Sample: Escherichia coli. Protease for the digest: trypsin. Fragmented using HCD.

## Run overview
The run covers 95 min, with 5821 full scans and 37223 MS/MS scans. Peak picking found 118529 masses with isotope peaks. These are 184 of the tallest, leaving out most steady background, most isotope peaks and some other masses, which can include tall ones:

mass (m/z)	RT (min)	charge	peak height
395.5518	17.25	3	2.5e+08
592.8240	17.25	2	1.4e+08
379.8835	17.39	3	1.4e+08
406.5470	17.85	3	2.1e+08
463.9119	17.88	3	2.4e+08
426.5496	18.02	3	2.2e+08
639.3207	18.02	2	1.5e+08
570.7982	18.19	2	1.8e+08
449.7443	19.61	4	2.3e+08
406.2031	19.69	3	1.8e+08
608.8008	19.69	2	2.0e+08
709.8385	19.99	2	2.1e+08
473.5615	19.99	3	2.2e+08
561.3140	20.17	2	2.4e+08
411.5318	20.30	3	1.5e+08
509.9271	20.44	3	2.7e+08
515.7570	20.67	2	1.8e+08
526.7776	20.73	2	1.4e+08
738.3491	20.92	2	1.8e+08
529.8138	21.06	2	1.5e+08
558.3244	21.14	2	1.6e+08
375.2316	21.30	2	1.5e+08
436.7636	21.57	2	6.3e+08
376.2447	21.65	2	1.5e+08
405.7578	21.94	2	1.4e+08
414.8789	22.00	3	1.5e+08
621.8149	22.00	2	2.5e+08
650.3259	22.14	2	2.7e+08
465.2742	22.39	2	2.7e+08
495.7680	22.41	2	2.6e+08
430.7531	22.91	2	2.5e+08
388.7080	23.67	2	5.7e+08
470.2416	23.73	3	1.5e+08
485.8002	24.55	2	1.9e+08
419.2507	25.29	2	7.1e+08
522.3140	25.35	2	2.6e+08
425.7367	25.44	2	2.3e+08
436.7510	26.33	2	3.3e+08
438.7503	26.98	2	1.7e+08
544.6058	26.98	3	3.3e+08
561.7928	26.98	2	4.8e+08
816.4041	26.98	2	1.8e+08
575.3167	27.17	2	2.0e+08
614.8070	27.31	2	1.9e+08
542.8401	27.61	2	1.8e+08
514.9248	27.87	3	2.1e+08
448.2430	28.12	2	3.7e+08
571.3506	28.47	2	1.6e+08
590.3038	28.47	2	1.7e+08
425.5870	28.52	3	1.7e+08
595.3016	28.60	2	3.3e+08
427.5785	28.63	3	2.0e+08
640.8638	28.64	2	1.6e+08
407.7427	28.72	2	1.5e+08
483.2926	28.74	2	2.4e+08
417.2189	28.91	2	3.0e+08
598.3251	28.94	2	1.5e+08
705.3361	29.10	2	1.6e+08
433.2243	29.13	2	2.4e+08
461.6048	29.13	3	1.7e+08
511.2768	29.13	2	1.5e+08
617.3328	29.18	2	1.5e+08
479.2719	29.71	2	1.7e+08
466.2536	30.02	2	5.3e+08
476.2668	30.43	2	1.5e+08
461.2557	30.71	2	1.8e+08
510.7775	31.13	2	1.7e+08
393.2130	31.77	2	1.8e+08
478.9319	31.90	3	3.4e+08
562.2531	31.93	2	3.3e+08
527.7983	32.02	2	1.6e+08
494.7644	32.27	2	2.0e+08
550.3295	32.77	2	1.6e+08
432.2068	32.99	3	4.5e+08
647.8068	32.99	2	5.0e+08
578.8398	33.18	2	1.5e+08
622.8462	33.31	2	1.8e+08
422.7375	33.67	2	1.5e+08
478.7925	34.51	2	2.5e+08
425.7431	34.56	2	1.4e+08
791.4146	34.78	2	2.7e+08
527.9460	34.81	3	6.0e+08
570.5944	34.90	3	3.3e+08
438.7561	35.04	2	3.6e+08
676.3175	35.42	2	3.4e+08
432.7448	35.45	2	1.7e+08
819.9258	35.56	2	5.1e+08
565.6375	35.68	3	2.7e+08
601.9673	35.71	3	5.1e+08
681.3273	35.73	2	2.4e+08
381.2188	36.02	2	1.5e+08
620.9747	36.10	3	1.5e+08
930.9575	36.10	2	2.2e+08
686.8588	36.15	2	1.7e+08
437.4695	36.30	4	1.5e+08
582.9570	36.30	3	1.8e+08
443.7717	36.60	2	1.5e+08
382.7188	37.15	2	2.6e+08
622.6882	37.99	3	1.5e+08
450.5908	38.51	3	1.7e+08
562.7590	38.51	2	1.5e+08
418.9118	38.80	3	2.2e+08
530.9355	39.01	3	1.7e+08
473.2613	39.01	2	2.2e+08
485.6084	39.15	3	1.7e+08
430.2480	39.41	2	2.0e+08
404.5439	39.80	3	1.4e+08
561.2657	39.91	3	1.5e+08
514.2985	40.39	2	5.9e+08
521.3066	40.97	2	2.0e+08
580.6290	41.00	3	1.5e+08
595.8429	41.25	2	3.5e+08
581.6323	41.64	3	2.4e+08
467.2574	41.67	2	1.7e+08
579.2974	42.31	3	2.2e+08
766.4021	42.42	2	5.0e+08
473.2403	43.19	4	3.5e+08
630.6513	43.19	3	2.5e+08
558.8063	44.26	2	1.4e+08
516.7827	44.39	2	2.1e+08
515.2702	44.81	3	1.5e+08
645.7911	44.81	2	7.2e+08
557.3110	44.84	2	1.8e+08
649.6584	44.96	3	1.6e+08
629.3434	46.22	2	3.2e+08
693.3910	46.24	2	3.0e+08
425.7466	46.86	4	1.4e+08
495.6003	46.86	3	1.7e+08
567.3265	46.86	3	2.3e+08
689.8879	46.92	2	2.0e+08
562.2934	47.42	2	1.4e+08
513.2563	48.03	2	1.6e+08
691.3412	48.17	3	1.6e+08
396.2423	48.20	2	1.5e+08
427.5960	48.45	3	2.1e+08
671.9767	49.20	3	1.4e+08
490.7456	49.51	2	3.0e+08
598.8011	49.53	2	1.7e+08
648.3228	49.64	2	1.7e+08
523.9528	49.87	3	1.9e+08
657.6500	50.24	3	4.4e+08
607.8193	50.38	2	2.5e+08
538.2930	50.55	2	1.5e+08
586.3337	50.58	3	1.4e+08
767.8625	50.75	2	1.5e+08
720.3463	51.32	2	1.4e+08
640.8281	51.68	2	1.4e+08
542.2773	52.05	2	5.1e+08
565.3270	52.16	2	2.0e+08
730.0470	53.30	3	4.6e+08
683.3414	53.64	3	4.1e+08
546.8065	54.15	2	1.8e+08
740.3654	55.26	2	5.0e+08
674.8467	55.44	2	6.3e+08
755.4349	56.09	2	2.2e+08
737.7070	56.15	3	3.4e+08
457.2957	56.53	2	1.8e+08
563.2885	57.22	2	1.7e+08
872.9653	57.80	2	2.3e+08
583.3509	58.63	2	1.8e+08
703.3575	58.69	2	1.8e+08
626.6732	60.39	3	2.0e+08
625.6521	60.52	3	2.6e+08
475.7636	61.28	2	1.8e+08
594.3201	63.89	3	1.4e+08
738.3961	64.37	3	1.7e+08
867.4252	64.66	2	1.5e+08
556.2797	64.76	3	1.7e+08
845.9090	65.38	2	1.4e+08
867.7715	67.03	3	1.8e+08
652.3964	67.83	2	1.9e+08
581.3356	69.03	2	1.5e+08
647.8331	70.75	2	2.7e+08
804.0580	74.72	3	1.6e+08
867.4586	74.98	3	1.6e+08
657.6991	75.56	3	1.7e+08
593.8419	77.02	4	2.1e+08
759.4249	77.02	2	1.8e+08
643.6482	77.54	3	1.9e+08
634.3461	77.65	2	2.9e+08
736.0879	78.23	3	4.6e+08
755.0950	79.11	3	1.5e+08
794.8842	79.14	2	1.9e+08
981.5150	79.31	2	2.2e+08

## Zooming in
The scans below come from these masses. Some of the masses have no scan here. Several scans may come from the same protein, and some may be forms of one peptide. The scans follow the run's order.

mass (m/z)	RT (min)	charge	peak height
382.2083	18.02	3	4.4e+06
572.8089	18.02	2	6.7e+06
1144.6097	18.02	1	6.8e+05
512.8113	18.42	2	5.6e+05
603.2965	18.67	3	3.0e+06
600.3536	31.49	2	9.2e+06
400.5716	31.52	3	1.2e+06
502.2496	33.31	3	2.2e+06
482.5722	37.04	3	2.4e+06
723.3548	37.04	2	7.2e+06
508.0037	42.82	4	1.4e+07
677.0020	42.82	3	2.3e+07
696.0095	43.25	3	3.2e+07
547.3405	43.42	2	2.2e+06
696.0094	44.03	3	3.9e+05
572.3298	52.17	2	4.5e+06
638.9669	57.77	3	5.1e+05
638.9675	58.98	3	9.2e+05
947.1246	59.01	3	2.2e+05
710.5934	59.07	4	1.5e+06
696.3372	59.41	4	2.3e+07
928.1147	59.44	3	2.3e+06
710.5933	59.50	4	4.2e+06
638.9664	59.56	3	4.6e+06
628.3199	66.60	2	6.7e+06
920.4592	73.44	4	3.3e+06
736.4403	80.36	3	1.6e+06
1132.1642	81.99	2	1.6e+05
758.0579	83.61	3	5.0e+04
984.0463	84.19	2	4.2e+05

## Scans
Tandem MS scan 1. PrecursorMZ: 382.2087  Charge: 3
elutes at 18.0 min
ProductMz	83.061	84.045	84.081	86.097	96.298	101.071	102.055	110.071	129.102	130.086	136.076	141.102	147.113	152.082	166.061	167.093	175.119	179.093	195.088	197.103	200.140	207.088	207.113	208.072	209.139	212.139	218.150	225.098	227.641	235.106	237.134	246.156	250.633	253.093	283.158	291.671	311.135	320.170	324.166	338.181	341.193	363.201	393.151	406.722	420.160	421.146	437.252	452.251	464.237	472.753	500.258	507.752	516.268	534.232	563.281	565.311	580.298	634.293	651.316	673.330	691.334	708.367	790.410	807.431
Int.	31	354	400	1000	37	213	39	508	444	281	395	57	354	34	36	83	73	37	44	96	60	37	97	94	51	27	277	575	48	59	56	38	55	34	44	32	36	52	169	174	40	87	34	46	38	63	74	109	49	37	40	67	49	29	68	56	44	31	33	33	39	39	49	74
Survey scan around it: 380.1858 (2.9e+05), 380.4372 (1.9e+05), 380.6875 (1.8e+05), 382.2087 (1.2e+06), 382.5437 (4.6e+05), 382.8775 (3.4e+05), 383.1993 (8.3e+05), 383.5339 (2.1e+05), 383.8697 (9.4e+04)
Interpretation: LSHVQQAYAK (confidence 99%)
Peaks accounted for: 84.045 Q-NH3 immonium, 84.081 K-NH3 immonium, 86.097 L/I immonium, 101.071 Q immonium, 110.071 H immonium, 129.102 y1-H2O, 130.086 y1-NH3, 136.076 Y immonium, 147.113 y1, 197.103 int SH-CO, 200.140 y2-H2O, 207.088 int SH-H2O, 207.113 int AY-CO, 209.139 int HV-CO, 218.150 y2, 225.098 int SH, 235.106 int AY, 237.134 int HV, 283.158 b5++, 320.170 b3-H2O, 324.166 int SHV, 338.181 b3, 363.201 y3-H2O, 437.252 b4, 452.251 y4, 464.237 b8++, 472.753 y8++, 507.752 y9-NH3++, 516.268 y9++, 563.281 y5-NH3, 565.311 b5, 691.334 y6-NH3, 708.367 y6, 790.410 y7-NH3, 807.431 y7

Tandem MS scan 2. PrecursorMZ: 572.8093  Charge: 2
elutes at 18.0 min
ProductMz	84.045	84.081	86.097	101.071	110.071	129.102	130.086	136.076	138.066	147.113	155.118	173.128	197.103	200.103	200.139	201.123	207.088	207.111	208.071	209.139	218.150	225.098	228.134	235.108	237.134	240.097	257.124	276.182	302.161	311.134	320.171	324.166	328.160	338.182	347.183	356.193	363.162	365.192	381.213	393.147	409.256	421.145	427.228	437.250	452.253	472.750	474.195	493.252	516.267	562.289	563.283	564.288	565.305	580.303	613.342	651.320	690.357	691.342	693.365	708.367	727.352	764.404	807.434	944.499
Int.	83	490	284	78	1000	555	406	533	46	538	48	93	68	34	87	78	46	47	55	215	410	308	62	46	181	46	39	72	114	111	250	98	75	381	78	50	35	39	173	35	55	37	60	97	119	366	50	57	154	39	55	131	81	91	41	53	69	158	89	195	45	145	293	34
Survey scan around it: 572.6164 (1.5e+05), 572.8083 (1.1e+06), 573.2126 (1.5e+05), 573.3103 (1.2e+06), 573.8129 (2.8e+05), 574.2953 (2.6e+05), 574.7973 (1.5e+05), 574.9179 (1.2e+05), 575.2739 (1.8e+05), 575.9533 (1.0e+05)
Same neutral mass as scan 1, in a different charge state and at about the same time. The peaks in common include that scan's b5, y1, y2, y4, y6, y7, y8++ and y9++.
Interpretation: LSHVQQAYAK (confidence 99%)
Peaks accounted for: 84.045 Q-NH3 immonium, 84.081 K-NH3 immonium, 86.097 L/I immonium, 101.071 Q immonium, 110.071 H immonium, 129.102 y1-H2O, 130.086 y1-NH3, 136.076 Y immonium, 147.113 y1, 173.128 a2, 197.103 int SH-CO, 200.103 int QA, 200.139 y2-H2O, 201.123 b2, 207.088 int SH-H2O, 207.111 int AY-CO, 209.139 int HV-CO, 218.150 y2, 225.098 int SH, 228.134 int VQ, 235.108 int AY, 237.134 int HV, 257.124 int QQ, 320.171 b3-H2O, 324.166 int SHV, 328.160 int QQA, 338.182 b3, 347.183 b6++, 356.193 int VQQ, 365.192 int HVQ, 381.213 y3, 409.256 a4, 427.228 int VQQA, 437.250 b4, 452.253 y4, 472.750 y8++, 493.252 int HVQQ, 516.267 y9++, 563.283 y5-NH3, 565.305 b5, 580.303 y5, 691.342 y6-NH3, 693.365 b6, 708.367 y6, 764.404 b7, 807.434 y7, 944.499 y8

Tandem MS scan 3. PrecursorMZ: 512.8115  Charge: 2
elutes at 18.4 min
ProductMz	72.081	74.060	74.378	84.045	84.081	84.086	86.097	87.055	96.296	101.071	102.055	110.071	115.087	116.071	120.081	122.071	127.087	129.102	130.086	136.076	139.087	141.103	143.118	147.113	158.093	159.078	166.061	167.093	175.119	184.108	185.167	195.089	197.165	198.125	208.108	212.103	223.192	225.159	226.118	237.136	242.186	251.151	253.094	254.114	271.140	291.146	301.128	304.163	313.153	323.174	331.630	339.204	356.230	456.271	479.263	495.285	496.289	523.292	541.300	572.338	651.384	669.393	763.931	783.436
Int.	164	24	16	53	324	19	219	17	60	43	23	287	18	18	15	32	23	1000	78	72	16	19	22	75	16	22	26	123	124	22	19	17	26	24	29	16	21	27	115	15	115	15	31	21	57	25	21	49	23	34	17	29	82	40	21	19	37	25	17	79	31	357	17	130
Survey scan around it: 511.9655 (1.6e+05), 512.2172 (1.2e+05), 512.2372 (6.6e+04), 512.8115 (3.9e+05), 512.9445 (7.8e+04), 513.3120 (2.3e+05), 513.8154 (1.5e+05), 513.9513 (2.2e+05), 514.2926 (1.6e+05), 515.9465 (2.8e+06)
Interpretation: LKNPPQSLK (confidence 99%)
Peaks accounted for: 84.045 Q-NH3 immonium, 84.081 K-NH3 immonium, 86.097 L/I immonium, 87.055 N immonium, 101.071 Q immonium, 129.102 y1-H2O, 130.086 y1-NH3, 147.113 y1, 225.159 b2-NH3, 242.186 b2, 313.153 int PQS, 323.174 int PPQ, 339.204 b3-NH3, 356.230 b3, 456.271 y8++, 572.338 y5, 651.384 y6-H2O, 669.393 y6, 783.436 y7

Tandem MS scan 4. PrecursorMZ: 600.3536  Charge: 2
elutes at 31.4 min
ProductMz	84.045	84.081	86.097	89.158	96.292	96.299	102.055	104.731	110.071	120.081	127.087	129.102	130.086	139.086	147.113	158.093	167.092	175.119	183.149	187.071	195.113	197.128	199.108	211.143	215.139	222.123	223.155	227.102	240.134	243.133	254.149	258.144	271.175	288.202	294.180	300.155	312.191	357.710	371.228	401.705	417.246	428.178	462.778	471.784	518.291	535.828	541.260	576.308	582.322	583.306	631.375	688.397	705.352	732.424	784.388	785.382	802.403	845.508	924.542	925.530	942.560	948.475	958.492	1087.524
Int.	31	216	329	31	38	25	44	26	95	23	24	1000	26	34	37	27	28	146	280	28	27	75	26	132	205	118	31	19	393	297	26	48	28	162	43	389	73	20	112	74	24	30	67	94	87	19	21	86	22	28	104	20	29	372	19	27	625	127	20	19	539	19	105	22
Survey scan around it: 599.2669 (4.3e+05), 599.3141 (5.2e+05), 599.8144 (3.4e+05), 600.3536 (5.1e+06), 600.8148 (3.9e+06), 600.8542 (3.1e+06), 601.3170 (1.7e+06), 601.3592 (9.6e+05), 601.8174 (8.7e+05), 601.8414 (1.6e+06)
Interpretation: EKPLTITEIR (confidence 99%)
Peaks accounted for: 84.045 E-H2O immonium, 84.081 K-NH3 immonium, 86.097 L/I immonium, 102.055 a1, 158.093 y1-NH3, 175.119 y1, 240.134 b2-H2O, 258.144 b2, 271.175 y2-NH3, 288.202 y2, 294.180 int PLT-H2O, 312.191 int PLT, 357.710 y6-H2O++, 417.246 y3, 462.778 y8-H2O++, 471.784 y8++, 518.291 y4, 535.828 y9++, 631.375 y5, 732.424 y6, 845.508 y7, 924.542 y8-H2O, 925.530 y8-NH3, 942.560 y8
Probably mixed in: IEGVPESNISR [z=2] - 243.133 b2, 300.155 b3, 576.308 y5, 705.352 y6, 802.403 y7, 958.492 y9

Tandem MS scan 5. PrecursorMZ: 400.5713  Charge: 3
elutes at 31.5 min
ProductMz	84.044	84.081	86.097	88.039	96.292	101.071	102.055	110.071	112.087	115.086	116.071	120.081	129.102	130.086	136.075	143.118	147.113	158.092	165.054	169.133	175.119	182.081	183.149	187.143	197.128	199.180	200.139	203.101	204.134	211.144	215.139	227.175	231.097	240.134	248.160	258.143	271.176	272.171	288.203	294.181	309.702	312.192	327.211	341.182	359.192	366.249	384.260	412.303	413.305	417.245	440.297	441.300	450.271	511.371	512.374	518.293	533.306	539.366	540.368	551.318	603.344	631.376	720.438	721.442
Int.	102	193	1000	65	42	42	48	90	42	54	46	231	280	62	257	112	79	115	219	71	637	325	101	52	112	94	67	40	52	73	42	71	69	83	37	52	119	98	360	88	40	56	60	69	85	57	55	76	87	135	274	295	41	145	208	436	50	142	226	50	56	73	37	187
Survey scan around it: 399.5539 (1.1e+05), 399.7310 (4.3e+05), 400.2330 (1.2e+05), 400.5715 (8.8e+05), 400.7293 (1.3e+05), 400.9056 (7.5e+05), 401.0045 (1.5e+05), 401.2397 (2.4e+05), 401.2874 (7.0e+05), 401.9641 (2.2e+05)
Same neutral mass as scan 4, at another charge and at about the same time. Shared peaks include scan 4's b2, y1, y2, y3, y4 and y5.
Interpretation: EKPLTITEIR (confidence 99%)
Peaks accounted for: 84.044 E-H2O immonium, 84.081 K-NH3 immonium, 86.097 L/I immonium, 102.055 a1, 112.087 R-NH3 immonium, 158.092 y1-NH3, 175.119 y1, 240.134 b2-H2O, 258.143 b2, 271.176 y2-NH3, 288.203 y2, 294.181 int PLT-H2O, 312.192 int PLT, 417.245 y3, 450.271 b4-H2O, 518.293 y4, 551.318 b5-H2O, 631.376 y5

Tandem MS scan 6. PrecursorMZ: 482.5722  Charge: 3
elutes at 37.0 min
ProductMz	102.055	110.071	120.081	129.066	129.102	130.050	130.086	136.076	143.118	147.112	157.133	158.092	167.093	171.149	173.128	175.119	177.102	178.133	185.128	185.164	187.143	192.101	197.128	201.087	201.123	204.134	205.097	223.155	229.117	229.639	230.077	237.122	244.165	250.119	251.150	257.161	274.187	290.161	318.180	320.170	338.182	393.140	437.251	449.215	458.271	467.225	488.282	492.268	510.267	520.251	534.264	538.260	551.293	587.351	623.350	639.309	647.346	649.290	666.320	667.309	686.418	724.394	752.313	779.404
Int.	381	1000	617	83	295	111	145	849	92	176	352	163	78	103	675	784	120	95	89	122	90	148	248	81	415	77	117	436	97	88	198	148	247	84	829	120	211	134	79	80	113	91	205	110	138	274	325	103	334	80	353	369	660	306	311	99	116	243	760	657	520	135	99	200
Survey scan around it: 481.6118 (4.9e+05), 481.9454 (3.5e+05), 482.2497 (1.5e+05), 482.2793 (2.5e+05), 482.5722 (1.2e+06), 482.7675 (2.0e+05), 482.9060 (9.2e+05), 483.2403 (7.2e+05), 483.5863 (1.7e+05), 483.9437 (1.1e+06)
Interpretation: HLSEAEIDNYVR (confidence 99%)
Peaks accounted for: 102.055 E immonium, 110.071 H immonium, 136.076 Y immonium, 158.092 y1-NH3, 173.128 int LS-CO, 175.119 y1, 201.087 int EA, 201.123 int LS, 223.155 a2, 229.117 int ID, 230.077 int DN, 251.150 b2, 257.161 y2-NH3, 274.187 y2, 320.170 b3-H2O, 338.182 b3, 393.140 int DNY, 437.251 y3, 449.215 b4-H2O, 467.225 b4, 510.267 a5, 520.251 b5-H2O, 534.264 y4-NH3, 538.260 b5, 551.293 y4, 639.309 a6, 649.290 b6-H2O, 666.320 y5, 667.309 b6, 779.404 y6

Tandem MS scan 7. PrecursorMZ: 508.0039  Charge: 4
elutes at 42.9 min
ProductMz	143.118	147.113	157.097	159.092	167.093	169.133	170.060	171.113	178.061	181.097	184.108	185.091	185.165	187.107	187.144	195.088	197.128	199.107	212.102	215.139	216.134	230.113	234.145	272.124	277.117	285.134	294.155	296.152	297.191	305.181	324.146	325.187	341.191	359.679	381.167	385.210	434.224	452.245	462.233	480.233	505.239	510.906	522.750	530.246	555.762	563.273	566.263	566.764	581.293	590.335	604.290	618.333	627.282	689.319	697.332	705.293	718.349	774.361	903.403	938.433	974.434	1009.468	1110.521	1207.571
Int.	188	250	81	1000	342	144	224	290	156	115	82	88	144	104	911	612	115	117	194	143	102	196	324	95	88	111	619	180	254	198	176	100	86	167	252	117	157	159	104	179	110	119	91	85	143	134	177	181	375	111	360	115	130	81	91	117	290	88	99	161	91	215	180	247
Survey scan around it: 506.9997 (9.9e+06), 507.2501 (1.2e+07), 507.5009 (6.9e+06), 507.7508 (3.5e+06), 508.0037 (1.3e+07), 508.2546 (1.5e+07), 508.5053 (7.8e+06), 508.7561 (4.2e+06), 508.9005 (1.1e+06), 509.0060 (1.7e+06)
Interpretation: GATIVGHWPTAGYHFEASK (confidence 99%)
Peaks accounted for: 147.113 y1, 157.097 int VG, 159.092 W immonium, 167.093 int GH-CO, 171.113 int PT-CO, 181.097 int PT-H2O, 187.144 int TI-CO, 195.088 int GH, 197.128 int TI-H2O, 199.107 int PT, 212.102 b3-H2O, 215.139 int TI, 216.134 y2-H2O, 230.113 b3, 234.145 y2, 277.117 int FE, 285.134 int HF, 294.155 int VGH, 296.152 int HW-CO, 305.181 y3, 324.146 int HW, 325.187 b4-H2O, 359.679 y6++, 381.167 int GHW, 434.224 y4, 480.233 int VGHW, 505.239 y9++, 510.906 y13+++, 555.762 y10++, 581.293 y5, 604.290 y11++, 618.333 b7-H2O, 697.332 y12++, 718.349 y6, 938.433 y8, 1009.468 y9, 1110.521 y10, 1207.571 y11

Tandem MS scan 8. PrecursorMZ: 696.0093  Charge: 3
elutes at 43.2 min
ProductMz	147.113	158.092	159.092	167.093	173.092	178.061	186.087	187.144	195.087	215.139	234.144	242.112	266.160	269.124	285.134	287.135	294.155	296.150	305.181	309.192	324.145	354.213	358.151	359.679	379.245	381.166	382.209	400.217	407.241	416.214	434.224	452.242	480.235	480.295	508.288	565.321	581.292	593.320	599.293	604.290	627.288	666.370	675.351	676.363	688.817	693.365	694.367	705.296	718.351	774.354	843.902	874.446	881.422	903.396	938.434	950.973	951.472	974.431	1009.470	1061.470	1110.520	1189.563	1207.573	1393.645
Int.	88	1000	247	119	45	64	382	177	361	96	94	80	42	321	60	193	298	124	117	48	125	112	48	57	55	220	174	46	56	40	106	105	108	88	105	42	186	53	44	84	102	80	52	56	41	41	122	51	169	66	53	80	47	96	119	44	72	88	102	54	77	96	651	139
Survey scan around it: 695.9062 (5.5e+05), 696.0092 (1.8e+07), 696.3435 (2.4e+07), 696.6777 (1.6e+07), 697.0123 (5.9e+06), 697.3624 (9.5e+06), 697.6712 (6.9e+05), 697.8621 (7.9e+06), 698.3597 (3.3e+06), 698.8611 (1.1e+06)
Compared with scan 7, the neutral mass is about 57.02 Da heavier. Shared peaks include scan 7's y5, y6, y6++, y8, y9, y10, y11 and y11++. Shifted by that mass: scan 7's b3 to 287.135.
Interpretation: [Carbamidomethyl]-GATIVGHWPTAGYHFEASK (confidence 75%)
Peaks accounted for: 147.113 y1, 158.092 a2, 159.092 W immonium, 167.093 int GH-CO, 173.092 int AT, 186.087 b2, 187.144 int TI-CO, 195.087 int GH, 215.139 int TI, 234.144 y2, 269.124 b3-H2O, 285.134 int HF, 287.135 b3, 294.155 int VGH, 296.150 int HW-CO, 305.181 y3, 324.145 int HW, 358.151 int GYH, 359.679 y6++, 381.166 int GHW, 382.209 b4-H2O, 400.217 b4, 407.241 int IVGH, 416.214 y4-H2O, 434.224 y4, 480.235 int VGHW, 581.292 y5, 604.290 y11++, 627.288 int PTAGYH, 675.351 b7-H2O, 688.817 y12-NH3++, 693.365 b7, 718.351 y6, 843.902 y15++, 881.422 y7, 938.434 y8, 950.973 y17++, 951.472 y17++ 13C, 1009.470 y9, 1110.520 y10, 1189.563 y11-H2O, 1207.573 y11, 1393.645 y12

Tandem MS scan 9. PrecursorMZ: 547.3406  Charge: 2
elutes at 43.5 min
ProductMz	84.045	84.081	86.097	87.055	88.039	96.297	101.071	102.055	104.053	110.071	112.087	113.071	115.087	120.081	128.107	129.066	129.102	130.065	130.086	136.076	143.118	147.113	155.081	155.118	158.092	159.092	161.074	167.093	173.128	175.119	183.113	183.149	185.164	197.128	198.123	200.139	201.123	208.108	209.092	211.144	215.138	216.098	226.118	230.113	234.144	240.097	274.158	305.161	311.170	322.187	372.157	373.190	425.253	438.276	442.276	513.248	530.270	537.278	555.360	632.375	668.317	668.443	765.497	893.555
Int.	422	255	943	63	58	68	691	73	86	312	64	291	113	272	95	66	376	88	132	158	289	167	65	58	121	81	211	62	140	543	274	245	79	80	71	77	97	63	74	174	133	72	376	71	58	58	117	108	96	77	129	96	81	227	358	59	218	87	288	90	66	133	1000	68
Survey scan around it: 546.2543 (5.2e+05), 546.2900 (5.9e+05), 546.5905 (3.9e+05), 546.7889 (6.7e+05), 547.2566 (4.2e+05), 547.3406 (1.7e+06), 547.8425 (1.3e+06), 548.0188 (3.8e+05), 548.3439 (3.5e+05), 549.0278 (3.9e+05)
Interpretation: VTQPIIGPLR (confidence 99%)
Peaks accounted for: 84.045 Q-NH3 immonium, 86.097 L/I immonium, 101.071 Q immonium, 112.087 R-NH3 immonium, 158.092 y1-NH3, 173.128 a2, 175.119 y1, 183.113 b2-H2O, 201.123 b2, 311.170 b3-H2O, 425.253 y4-NH3, 442.276 y4, 555.360 y5, 668.443 y6, 765.497 y7, 893.555 y8

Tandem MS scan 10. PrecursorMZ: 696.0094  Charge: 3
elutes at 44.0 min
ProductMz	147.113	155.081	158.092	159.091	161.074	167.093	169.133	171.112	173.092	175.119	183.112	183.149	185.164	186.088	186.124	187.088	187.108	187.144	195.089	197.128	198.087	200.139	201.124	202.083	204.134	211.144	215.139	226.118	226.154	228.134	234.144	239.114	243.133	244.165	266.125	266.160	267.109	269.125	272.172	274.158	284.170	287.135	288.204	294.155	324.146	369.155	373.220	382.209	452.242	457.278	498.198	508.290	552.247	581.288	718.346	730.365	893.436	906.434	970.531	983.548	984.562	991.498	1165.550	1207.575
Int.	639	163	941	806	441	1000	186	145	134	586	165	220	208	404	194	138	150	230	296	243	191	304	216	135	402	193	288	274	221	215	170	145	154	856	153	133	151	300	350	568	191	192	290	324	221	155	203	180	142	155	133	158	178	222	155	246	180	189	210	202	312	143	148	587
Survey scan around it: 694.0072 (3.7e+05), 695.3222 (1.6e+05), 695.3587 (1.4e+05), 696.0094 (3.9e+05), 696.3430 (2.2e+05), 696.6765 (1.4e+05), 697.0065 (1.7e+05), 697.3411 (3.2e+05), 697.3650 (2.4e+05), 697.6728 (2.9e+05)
Interpretation: [Carbamidomethyl]-GATIVGHWPTAGYHFEASK (confidence 35%)
Peaks accounted for: 147.113 y1, 158.092 a2, 159.091 W immonium, 186.088 b2, 234.144 y2, 269.125 b3-H2O, 287.135 b3, 294.155 int VGH, 382.209 b4-H2O, 581.288 y5, 718.346 y6, 1207.575 y11

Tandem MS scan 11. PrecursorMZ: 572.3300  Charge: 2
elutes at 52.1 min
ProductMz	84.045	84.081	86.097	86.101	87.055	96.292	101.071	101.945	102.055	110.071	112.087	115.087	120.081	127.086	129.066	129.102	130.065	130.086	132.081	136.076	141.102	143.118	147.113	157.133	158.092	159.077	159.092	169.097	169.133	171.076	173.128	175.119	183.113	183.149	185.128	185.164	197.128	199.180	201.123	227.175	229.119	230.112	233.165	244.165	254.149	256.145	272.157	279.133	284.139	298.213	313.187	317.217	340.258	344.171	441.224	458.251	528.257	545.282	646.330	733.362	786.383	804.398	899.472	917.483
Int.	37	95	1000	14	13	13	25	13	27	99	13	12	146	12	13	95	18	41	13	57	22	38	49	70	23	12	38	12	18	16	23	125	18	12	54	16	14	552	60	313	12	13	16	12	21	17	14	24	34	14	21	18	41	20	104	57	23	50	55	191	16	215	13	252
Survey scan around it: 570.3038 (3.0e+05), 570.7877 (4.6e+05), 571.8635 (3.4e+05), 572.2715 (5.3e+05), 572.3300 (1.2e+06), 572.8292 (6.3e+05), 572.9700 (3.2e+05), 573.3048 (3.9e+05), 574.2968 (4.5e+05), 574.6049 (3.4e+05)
Interpretation: LILASTSPWR (confidence 99%)
Peaks accounted for: 86.097 L/I immonium, 112.087 R-NH3 immonium, 157.133 int LA-CO, 158.092 y1-NH3, 159.077 int AS, 159.092 W immonium, 175.119 y1, 185.128 int LA, 199.180 a2, 227.175 b2, 256.145 int PW-CO, 284.139 int PW, 298.213 int ILA, 340.258 b3, 344.171 y2-NH3, 441.224 y3-NH3, 458.251 y3, 528.257 y4-NH3, 545.282 y4, 646.330 y5, 733.362 y6, 786.383 y7-H2O, 804.398 y7, 899.472 y8-H2O, 917.483 y8

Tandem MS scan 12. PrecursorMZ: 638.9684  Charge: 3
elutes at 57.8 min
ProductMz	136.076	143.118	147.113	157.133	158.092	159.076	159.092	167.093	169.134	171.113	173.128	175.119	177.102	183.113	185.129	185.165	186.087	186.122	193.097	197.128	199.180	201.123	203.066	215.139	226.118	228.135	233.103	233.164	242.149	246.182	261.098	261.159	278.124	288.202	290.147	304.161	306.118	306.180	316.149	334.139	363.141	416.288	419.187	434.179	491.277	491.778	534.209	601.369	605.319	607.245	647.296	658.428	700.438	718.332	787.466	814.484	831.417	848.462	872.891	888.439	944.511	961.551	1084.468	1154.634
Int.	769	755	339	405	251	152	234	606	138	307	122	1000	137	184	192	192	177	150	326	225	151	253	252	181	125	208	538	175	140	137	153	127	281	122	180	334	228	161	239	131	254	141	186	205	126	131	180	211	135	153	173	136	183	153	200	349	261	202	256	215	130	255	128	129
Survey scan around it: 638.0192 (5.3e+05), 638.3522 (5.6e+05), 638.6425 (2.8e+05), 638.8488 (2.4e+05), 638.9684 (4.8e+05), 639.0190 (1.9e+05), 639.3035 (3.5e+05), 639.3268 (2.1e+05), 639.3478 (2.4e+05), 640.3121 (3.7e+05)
Interpretation: GLADDDH[Carbamidomethyl]FVGLAIDEDR (confidence 45%); else [Carbamidomethyl]-GLADDDHFVGLAIDEDR (confidence 10%); else GLADDD[Carbamidomethyl]HFVGLAIDEDR (confidence 5%); else GLADD[Carbamidomethyl]DHFVGLAIDEDR (confidence 5%)
Peaks accounted for, assuming the first: 143.118 a2, 158.092 y1-NH3, 171.113 b2, 175.119 y1, 242.149 b3, 290.147 y2, 419.187 y3, 534.209 y4, 647.296 y5, 718.332 y6, 831.417 y7, 872.891 y15++, 888.439 y8, 1084.468 b10

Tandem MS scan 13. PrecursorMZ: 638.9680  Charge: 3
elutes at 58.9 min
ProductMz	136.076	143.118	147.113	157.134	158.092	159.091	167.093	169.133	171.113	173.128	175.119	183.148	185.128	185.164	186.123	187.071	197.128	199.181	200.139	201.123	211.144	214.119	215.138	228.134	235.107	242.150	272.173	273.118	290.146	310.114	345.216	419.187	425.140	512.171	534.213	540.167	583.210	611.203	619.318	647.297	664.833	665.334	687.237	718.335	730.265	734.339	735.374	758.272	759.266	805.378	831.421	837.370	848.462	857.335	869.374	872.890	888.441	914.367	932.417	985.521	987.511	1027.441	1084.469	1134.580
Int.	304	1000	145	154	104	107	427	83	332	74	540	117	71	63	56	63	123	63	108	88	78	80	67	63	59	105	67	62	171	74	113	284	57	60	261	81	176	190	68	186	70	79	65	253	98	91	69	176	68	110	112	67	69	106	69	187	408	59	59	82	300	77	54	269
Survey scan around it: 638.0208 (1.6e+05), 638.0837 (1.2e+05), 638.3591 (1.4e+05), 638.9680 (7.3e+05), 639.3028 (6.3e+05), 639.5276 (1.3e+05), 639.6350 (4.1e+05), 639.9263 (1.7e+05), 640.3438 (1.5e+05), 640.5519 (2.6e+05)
Interpretation: GLADDDH[Carbamidomethyl]FVGLAIDEDR (confidence 85%)
Peaks accounted for: 143.118 a2, 157.134 int LA-CO, 158.092 y1-NH3, 171.113 b2, 175.119 y1, 185.128 int LA, 187.071 int AD, 242.150 b3, 273.118 y2-NH3, 290.146 y2, 310.114 int DH[Carbamidomethyl], 419.187 y3, 425.140 int DDH[Carbamidomethyl], 534.213 y4, 540.167 int DDDH[Carbamidomethyl], 647.297 y5, 664.833 y11++, 665.334 y11++ 13C, 718.335 y6, 831.421 y7, 837.370 y14++, 872.890 y15++, 888.441 y8, 987.511 y9, 1027.441 b9, 1084.469 b10, 1134.580 y10

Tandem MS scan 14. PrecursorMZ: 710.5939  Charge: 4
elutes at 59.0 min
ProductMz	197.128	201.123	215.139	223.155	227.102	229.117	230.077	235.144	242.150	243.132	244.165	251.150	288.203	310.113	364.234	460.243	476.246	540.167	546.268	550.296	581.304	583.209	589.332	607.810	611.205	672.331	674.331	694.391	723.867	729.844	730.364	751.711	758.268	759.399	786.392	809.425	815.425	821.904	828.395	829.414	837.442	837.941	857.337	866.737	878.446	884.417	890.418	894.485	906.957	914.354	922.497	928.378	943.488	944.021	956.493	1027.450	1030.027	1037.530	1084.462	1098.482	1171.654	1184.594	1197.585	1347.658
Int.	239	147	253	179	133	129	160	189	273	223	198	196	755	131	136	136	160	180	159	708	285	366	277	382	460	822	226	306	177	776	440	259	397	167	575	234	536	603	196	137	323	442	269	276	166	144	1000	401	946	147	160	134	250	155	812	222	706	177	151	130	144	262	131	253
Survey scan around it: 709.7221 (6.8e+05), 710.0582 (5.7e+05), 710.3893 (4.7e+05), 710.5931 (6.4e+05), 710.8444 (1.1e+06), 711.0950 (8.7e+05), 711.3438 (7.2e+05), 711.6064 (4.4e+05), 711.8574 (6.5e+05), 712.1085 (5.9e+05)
Relative to scan 13, this peptide measures about 924.46 Da heavier. Shared peaks include scan 13's b3, b9 and b10.
Interpretation: GLADDDH[Carbamidomethyl]FVGLAIDEDRQPELTAER (confidence 50%); else GLADDD[Carbamidomethyl]HFVGLAIDEDRQPELTAER (confidence 5%); else GLAD[Carbamidomethyl]DDHFVGLAIDEDRQPELTAER (confidence 5%); else GLADD[Carbamidomethyl]DHFVGLAIDEDRQPELTAER (confidence 5%)
Peaks accounted for, assuming the first: 197.128 int LT-H2O, 201.123 int ID-CO, 215.139 int LT, 227.102 int PE, 229.117 int ID, 242.150 b3, 243.132 int EL, 310.113 int DH[Carbamidomethyl], 476.246 y4, 540.167 int DDDH[Carbamidomethyl], 550.296 y9++, 589.332 y5, 607.810 y10++, 672.331 y11++, 729.844 y12++, 751.711 y19+++, 786.392 y13++, 815.425 y7, 821.904 y14++, 828.395 y21+++, 866.737 y22+++, 878.446 y15++, 890.418 y23+++, 906.957 y16++, 928.378 b8, 943.488 y8, 956.493 y17++, 1027.450 b9, 1030.027 y18++, 1084.462 b10, 1197.585 y10-NH3

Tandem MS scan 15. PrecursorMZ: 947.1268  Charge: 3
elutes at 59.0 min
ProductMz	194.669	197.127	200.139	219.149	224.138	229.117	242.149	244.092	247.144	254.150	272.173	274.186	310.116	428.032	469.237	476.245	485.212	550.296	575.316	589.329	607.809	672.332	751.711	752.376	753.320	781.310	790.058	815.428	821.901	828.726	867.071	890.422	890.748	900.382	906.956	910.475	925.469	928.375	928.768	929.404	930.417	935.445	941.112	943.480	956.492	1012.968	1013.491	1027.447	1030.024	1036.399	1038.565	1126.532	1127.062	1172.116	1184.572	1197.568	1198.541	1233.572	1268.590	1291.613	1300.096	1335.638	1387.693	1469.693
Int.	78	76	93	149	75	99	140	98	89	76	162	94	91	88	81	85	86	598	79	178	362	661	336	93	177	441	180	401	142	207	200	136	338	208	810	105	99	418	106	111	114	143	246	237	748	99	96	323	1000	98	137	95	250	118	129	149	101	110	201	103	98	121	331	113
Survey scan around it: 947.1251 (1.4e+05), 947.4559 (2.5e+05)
Relative to scan 13, this peptide measures about 924.48 Da heavier. Recurring here: that scan's b3 and b9. Moved by the same mass, divided by the ion's charge: scan 13's y11++ to 1127.062 (y19++ here).
Interpretation: GLADDDH[Carbamidomethyl]FVGLAIDEDRQPELTAER (confidence 90%)
Peaks accounted for: 219.149 int FV-CO, 224.138 b3-H2O, 229.117 int ID, 242.149 b3, 247.144 int FV, 310.116 int DH[Carbamidomethyl], 476.245 y4, 550.296 y9++, 589.329 y5, 607.809 y10++, 672.332 y11++, 753.320 a7, 781.310 b7, 815.428 y7, 821.901 y14++, 890.422 y23+++, 900.382 a8, 906.956 y16++, 925.469 y8-H2O, 928.375 b8, 941.112 p-H2O+++, 943.480 y8, 956.492 y17++, 1012.968 b18++, 1027.447 b9, 1030.024 y18++, 1127.062 y19++, 1184.572 y20++, 1233.572 y21-NH3++, 1268.590 b12

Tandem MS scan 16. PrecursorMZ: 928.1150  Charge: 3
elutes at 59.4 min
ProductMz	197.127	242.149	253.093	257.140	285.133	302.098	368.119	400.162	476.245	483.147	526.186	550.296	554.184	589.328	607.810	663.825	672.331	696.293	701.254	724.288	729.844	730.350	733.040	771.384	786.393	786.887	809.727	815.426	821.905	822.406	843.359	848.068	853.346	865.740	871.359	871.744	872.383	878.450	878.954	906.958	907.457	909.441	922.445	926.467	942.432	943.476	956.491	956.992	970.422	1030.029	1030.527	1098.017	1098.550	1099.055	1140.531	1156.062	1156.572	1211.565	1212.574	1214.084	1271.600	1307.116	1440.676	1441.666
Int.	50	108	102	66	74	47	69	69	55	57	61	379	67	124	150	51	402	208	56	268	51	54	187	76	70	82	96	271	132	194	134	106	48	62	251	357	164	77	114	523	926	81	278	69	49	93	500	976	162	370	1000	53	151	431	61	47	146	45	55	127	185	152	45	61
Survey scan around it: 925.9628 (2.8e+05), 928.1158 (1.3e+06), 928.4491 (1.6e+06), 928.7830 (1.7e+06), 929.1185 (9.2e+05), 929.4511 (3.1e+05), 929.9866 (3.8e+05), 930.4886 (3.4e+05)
Relative to scan 15, the neutral mass is about 57.04 Da lighter. Recurring here: that scan's y8, y9++, y10++, y11++, y14++, y16++, y17++ and y18++. Moved by the same mass, divided by the ion's charge: scan 15's b7 to 724.288, b8 to 871.359, b9 to 970.422, b12 to 1211.565, y19++ to 1098.550.
Interpretation: GLADDDHFVGLAIDEDRQPELTAER (confidence 99%)
Peaks accounted for: 242.149 b3, 253.093 int DH, 257.140 int HF-CO, 285.133 int HF, 302.098 int ADD, 368.119 int DDH, 400.162 int DHF, 476.245 y4, 483.147 int DDDH, 550.296 y9++, 589.328 y5, 607.810 y10++, 663.825 y11-NH3++, 672.331 y11++, 696.293 a7, 724.288 b7, 729.844 y12++, 730.350 y12++ 13C, 786.393 y13++, 786.887 y13++ 13C, 815.426 y7, 821.905 y14++, 822.406 y14++ 13C, 843.359 a8, 853.346 b8-H2O, 871.359 b8, 878.450 y15++, 878.954 y15++ 13C, 906.958 y16++, 907.457 y16++ 13C, 922.445 p-NH3+++, 926.467 y8-NH3, 942.432 a9, 943.476 y8, 956.491 y17++, 956.992 y17++ 13C, 970.422 b9, 1030.029 y18++, 1098.550 y19++, 1140.531 b11, 1156.062 y20++, 1211.565 b12, 1212.574 b12 13C, 1440.676 y12-H2O, 1441.666 y12-NH3

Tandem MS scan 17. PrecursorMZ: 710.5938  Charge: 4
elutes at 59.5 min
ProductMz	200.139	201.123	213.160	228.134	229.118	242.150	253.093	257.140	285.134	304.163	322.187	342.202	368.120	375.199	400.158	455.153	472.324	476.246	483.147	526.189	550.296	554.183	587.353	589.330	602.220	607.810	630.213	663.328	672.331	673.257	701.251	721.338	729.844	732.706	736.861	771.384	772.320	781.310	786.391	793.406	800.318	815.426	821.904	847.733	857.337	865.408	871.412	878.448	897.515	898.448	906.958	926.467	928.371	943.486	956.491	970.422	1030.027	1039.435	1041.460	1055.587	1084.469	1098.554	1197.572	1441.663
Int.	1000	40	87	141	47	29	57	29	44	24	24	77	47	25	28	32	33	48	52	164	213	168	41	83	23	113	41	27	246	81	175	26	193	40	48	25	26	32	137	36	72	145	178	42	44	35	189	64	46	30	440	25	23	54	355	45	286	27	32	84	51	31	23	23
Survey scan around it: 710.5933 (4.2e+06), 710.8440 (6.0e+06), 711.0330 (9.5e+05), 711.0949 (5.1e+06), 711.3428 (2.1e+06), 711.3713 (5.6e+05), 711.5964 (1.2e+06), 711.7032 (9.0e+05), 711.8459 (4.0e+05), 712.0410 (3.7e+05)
The same neutral mass as scan 15, in a different charge state and at about the same time. A modification may sit on another residue here, which would move the fragments between the two sites. Shared peaks include scan 15's y8, y9++, y10++, y11++, y14++, y16++, y17++ and y18++.
Interpretation: [Carbamidomethyl]-GLADDDHFVGLAIDEDRQPELTAER (confidence 65%)
Peaks accounted for: 200.139 a2, 201.123 int ID-CO, 228.134 b2, 229.118 int ID, 242.150 int GLA, 253.093 int DH, 257.140 int HF-CO, 285.134 int HF, 304.163 y2, 368.120 int DDH, 375.199 y3, 400.158 int DHF, 476.246 y4, 483.147 int DDDH, 550.296 y9++, 589.330 y5, 607.810 y10++, 663.328 y11-H2O++, 672.331 y11++, 721.338 y12-NH3++, 729.844 y12++, 732.706 y19+++, 781.310 b7, 786.391 y13++, 815.426 y7, 821.904 y14++, 847.733 y22+++, 871.412 y23+++, 878.448 y15++, 898.448 y16-NH3++, 906.958 y16++, 928.371 b8, 943.486 y8, 956.491 y17++, 1030.027 y18++, 1084.469 b10, 1098.554 y19++, 1441.663 y12-NH3

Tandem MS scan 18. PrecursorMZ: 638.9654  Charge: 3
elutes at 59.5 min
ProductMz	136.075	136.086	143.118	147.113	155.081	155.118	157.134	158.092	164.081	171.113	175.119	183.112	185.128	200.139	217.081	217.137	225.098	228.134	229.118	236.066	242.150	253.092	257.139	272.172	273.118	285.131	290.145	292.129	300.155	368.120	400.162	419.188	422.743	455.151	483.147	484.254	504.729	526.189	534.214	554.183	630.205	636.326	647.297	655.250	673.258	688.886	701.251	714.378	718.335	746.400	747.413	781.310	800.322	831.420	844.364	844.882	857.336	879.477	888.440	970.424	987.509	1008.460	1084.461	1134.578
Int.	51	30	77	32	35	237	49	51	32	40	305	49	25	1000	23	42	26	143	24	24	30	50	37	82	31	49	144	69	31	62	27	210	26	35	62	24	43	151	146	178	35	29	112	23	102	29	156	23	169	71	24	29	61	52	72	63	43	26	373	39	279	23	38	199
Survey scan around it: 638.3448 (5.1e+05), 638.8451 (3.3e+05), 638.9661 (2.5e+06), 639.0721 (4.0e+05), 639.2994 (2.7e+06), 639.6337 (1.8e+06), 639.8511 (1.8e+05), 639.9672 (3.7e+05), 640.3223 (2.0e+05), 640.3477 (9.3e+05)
Same precursor as scan 13. A modification may sit on another residue here, which would move the fragments between the two sites. Recurring here: that scan's y3, y4, y5, y6, y7, y8, y9 and y10.
Interpretation: [Carbamidomethyl]-GLADDDHFVGLAIDEDR (confidence 65%)
Peaks accounted for: 143.118 int GL-CO, 157.134 int LA-CO, 158.092 y1-NH3, 171.113 int GL, 175.119 y1, 185.128 int LA, 200.139 a2, 225.098 int DH-CO, 228.134 b2, 229.118 int ID, 242.150 int GLA, 253.092 int DH, 273.118 y2-NH3, 290.145 y2, 300.155 int LAD, 368.120 int DDH, 400.162 int DHF, 419.188 y3, 483.147 int DDDH, 534.214 y4, 636.326 y11++, 647.297 y5, 718.335 y6, 781.310 b7, 831.420 y7, 888.440 y8, 987.509 y9, 1084.461 b10, 1134.578 y10

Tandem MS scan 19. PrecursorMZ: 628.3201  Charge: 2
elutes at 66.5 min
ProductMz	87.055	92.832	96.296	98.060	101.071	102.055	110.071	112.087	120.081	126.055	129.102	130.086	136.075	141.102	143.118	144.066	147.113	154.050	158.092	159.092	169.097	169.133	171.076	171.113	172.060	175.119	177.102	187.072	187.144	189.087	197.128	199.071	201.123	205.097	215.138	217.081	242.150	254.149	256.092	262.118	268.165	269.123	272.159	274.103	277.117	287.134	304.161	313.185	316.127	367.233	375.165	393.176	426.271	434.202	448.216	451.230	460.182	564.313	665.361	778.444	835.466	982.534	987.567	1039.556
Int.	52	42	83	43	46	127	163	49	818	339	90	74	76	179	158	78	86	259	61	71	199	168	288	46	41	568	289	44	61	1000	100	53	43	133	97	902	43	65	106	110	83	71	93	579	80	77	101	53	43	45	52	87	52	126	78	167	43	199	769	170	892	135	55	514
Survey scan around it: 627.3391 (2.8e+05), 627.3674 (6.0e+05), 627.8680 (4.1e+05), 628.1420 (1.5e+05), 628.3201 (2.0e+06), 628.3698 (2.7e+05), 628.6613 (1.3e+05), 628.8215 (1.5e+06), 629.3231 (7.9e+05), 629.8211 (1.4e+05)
Interpretation: SEGFGITLFER (confidence 99%)
Peaks accounted for: 102.055 E immonium, 112.087 R-NH3 immonium, 120.081 F immonium, 143.118 int GI-CO, 158.092 y1-NH3, 171.113 int GI, 175.119 y1, 177.102 int GF-CO, 187.072 int EG, 187.144 int IT-CO, 189.087 a2, 197.128 int IT-H2O, 199.071 b2-H2O, 205.097 int GF, 215.138 int IT, 217.081 b2, 254.149 int GIT-H2O, 256.092 b3-H2O, 262.118 int GFG, 272.159 int GIT, 274.103 b3, 277.117 int FE, 287.134 y2-NH3, 304.161 y2, 434.202 y3-NH3, 451.230 y3, 460.182 b5-H2O, 564.313 y4, 665.361 y5, 778.444 y6, 835.466 y7, 982.534 y8, 1039.556 y9

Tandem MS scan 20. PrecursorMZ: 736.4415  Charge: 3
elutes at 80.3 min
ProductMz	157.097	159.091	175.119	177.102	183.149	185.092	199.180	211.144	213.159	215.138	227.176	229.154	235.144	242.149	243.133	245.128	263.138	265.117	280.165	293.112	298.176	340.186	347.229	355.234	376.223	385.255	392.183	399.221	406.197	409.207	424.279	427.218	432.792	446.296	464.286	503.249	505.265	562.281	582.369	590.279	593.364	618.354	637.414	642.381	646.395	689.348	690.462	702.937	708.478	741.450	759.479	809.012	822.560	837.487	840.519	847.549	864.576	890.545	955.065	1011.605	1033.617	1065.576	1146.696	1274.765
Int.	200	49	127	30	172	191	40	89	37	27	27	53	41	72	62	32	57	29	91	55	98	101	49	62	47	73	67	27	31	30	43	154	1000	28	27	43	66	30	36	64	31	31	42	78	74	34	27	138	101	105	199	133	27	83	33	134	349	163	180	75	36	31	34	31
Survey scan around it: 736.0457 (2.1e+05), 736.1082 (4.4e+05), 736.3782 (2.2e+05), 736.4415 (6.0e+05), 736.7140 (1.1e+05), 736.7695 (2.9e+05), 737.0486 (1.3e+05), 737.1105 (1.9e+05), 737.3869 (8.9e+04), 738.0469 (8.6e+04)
Interpretation: SPIEYVLIQLADPLLRPIR selected as M+1 (confidence 99%)
Peaks accounted for: 157.097 a2, 175.119 y1, 183.149 int PI-CO, 185.092 b2, 199.180 int LI-CO, 211.144 int PI, 213.159 int VL, 215.138 int IE-CO, 227.176 int LI, 235.144 int YV-CO, 242.149 int IQ, 243.133 int IE, 263.138 int YV, 265.117 int EY-CO, 280.165 b3-H2O, 293.112 int EY, 298.176 b3, 340.186 int PIE, 355.234 int LIQ, 376.223 int YVL, 385.255 y3, 392.183 int EYV, 399.221 a4, 406.197 int IEY, 409.207 b4-H2O, 424.279 y7-NH3++, 427.218 b4, 432.792 y7++, 503.249 int PIEY, 505.265 int IEYV, 582.369 y10++, 590.279 b5, 637.414 y5-NH3, 646.395 y11++, 689.348 b6, 690.462 int PLLRPI, 702.937 y12++, 759.479 y13++, 809.012 y14++, 847.549 y7-NH3, 864.576 y7, 890.545 y15++, 955.065 y16++, 1011.605 y17++, 1033.617 y9-NH3, 1146.696 y10-NH3, 1274.765 y11-NH3

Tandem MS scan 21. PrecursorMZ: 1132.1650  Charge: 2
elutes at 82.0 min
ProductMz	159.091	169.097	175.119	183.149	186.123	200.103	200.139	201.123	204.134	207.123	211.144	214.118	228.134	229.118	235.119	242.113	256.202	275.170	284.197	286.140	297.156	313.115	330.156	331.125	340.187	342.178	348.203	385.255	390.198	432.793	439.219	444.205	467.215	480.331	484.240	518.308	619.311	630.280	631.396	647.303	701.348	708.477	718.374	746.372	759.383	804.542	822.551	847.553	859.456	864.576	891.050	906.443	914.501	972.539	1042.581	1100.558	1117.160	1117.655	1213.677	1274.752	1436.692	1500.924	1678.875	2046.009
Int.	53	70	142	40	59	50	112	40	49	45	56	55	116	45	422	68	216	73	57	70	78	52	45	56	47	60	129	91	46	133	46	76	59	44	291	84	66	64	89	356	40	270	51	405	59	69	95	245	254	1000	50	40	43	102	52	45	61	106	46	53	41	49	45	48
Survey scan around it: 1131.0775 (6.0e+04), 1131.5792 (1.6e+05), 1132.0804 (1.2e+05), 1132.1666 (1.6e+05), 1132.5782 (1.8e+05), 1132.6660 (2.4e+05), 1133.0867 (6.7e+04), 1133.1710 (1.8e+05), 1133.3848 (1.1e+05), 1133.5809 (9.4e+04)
Interpretation: [Carbamidomethyl]-SPIEYVLIQLADPLLRPIR (confidence 75%)
Peaks accounted for: 175.119 y1, 183.149 int PI-CO, 211.144 int PI, 214.118 a2, 242.113 b2, 340.187 int PIE, 385.255 y3, 480.331 int PLLR, 484.240 b4, 619.311 a5, 647.303 b5, 718.374 a6, 746.372 b6, 847.553 y7-NH3, 859.456 b7, 864.576 y7, 972.539 b8, 1213.677 b10, 1274.752 y11-NH3, 1500.924 y13-NH3

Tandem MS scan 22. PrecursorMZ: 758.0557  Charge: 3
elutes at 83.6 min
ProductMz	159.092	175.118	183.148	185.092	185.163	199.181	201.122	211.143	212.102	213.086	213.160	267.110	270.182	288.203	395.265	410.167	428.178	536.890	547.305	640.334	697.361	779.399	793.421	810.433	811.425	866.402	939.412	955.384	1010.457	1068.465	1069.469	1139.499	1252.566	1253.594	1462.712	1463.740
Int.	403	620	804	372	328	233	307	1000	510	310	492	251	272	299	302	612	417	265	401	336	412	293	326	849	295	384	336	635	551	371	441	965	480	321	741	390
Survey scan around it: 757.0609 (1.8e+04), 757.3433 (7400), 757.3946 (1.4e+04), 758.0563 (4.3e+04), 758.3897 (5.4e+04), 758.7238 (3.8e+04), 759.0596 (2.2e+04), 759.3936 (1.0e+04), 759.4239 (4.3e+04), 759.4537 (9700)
Interpretation: DPNTLVGLPLIALC[Glutathione]QMLR (confidence 90%)
Peaks accounted for: 175.118 y1, 183.148 int LP-CO, 185.092 a2, 185.163 int LV-CO, 211.143 int LP, 212.102 int PN, 213.086 b2, 213.160 int LV, 270.182 int LVG, 288.203 y2, 395.265 int PLIA, 410.167 b4-H2O, 428.178 b4, 547.305 y4, 640.334 b6, 697.361 b7, 793.421 b8-NH3, 810.433 b8, 955.384 y5, 1068.465 y6, 1069.469 y6 13C, 1139.499 y7, 1252.566 y8, 1462.712 y10

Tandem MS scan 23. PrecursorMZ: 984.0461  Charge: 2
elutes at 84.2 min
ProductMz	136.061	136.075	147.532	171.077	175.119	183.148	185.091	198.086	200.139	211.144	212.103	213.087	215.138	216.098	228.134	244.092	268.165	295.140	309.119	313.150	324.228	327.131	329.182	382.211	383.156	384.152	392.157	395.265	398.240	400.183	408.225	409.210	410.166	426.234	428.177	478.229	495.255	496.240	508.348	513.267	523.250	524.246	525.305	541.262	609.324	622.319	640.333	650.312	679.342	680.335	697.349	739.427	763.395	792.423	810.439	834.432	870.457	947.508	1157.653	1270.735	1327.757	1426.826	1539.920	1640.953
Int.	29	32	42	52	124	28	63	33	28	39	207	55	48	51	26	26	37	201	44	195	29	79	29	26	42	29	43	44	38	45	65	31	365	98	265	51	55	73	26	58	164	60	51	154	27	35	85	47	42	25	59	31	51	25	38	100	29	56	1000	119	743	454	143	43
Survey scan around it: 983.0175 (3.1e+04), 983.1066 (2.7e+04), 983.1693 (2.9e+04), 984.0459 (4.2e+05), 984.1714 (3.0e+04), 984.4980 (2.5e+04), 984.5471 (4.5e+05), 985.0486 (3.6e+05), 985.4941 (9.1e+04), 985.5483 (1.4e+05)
Relative to scan 22, this peptide measures about 305.07 Da lighter. Shared peaks include that scan's b2, b4, b6, b7, b8 and y1. Moved by the same mass: that scan's y5 to 650.312, y6 to 763.395, y7 to 834.432, y8 to 947.508, y10 to 1157.653.
Interpretation: DPNTLVGLPLIALCQMLR (confidence 99%)
Peaks accounted for: 175.119 y1, 183.148 int LP-CO, 185.091 a2, 198.086 int NT-H2O, 211.144 int LP, 212.103 int PN, 213.087 b2, 215.138 int TL, 216.098 int NT, 268.165 int GLP, 295.140 int PNT-H2O, 309.119 b3-H2O, 313.150 int PNT, 324.228 int LPL, 327.131 b3, 329.182 int NTL, 395.265 int PLIA, 400.183 a4, 410.166 b4-H2O, 426.234 int PNTL, 428.177 b4, 508.348 int PLIAL, 513.267 a5, 523.250 b5-H2O, 525.305 int PNTLV, 541.262 b5, 622.319 b6-H2O, 640.333 b6, 650.312 y5, 679.342 b7-H2O, 697.349 b7, 763.395 y6, 792.423 b8-H2O, 810.439 b8, 834.432 y7, 947.508 y8, 1157.653 y10, 1270.735 y11, 1327.757 y12, 1426.826 y13, 1539.920 y14, 1640.953 y15

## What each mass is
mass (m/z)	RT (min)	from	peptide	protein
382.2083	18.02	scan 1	LSHVQQAYAK	xdhC
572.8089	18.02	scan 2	LSHVQQAYAK	xdhC
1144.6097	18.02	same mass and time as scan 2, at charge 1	LSHVQQAYAK	xdhC
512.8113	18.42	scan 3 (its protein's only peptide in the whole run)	LKNPPQSLK	thiB (rests on one peptide)
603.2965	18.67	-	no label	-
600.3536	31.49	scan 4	EKPLTITEIR	xdhC
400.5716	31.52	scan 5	EKPLTITEIR	xdhC
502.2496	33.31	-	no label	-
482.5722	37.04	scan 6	HLSEAEIDNYVR	yceF
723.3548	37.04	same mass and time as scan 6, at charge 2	HLSEAEIDNYVR	yceF
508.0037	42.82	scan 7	GATIVGHWPTAGYHFEASK	fldA
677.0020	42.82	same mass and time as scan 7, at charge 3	GATIVGHWPTAGYHFEASK	fldA
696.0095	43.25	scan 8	[Carbamidomethyl]-GATIVGHWPTAGYHFEASK (uncertain)	fldA, if the peptide is right
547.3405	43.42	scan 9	VTQPIIGPLR	yggT
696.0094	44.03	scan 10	[Carbamidomethyl]-GATIVGHWPTAGYHFEASK (only a guess)	fldA, if the peptide is right
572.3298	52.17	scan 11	LILASTSPWR	yceF
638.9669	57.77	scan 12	GLADDDH[Carbamidomethyl]FVGLAIDEDR (only a guess)	fldA, if the peptide is right
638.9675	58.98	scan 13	GLADDDH[Carbamidomethyl]FVGLAIDEDR	fldA
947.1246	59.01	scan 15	GLADDDH[Carbamidomethyl]FVGLAIDEDRQPELTAER	fldA
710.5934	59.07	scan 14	GLADDDH[Carbamidomethyl]FVGLAIDEDRQPELTAER (uncertain)	fldA, if the peptide is right
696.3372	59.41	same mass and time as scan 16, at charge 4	GLADDDHFVGLAIDEDRQPELTAER	fldA
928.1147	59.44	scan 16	GLADDDHFVGLAIDEDRQPELTAER	fldA
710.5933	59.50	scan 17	[Carbamidomethyl]-GLADDDHFVGLAIDEDRQPELTAER (uncertain)	fldA, if the peptide is right
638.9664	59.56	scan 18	[Carbamidomethyl]-GLADDDHFVGLAIDEDR (uncertain)	fldA, if the peptide is right
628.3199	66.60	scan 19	SEGFGITLFER	yceF
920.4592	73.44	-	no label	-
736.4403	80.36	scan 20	SPIEYVLIQLADPLLRPIR selected as M+1	yggT
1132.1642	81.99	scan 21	[Carbamidomethyl]-SPIEYVLIQLADPLLRPIR (uncertain)	yggT, if the peptide is right
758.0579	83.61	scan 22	DPNTLVGLPLIALC[Glutathione]QMLR	yceF
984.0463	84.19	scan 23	DPNTLVGLPLIALCQMLR	yceF

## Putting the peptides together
- Scans 1, 2, 4 and 5: 2 peptides of Xanthine dehydrogenase iron-sulfur-binding subunit (xdhC, Q8X6C4). These scans cover residues 88-97 and 123-132 of its 159 residues.
- Scans 6, 11, 19, 22 and 23: 4 peptides of 7-methyl-GTP pyrophosphatase (yceF, P58626). These scans cover residues 4-13, 129-140, 153-163 and 168-185 of its 194 residues.
- Scans 7, 13, 15 and 16: 3 peptides of Flavodoxin 1 (fldA, P61951). These scans cover residues 113-156 of its 176 residues. Scans 8, 10, 12, 14, 17 and 18 may belong here too.
- Scans 9 and 20: 2 peptides of Uncharacterized protein YggT (yggT, P64566). These scans cover residues 43-52 and 124-142 of its 188 residues. Scan 21 may belong here too.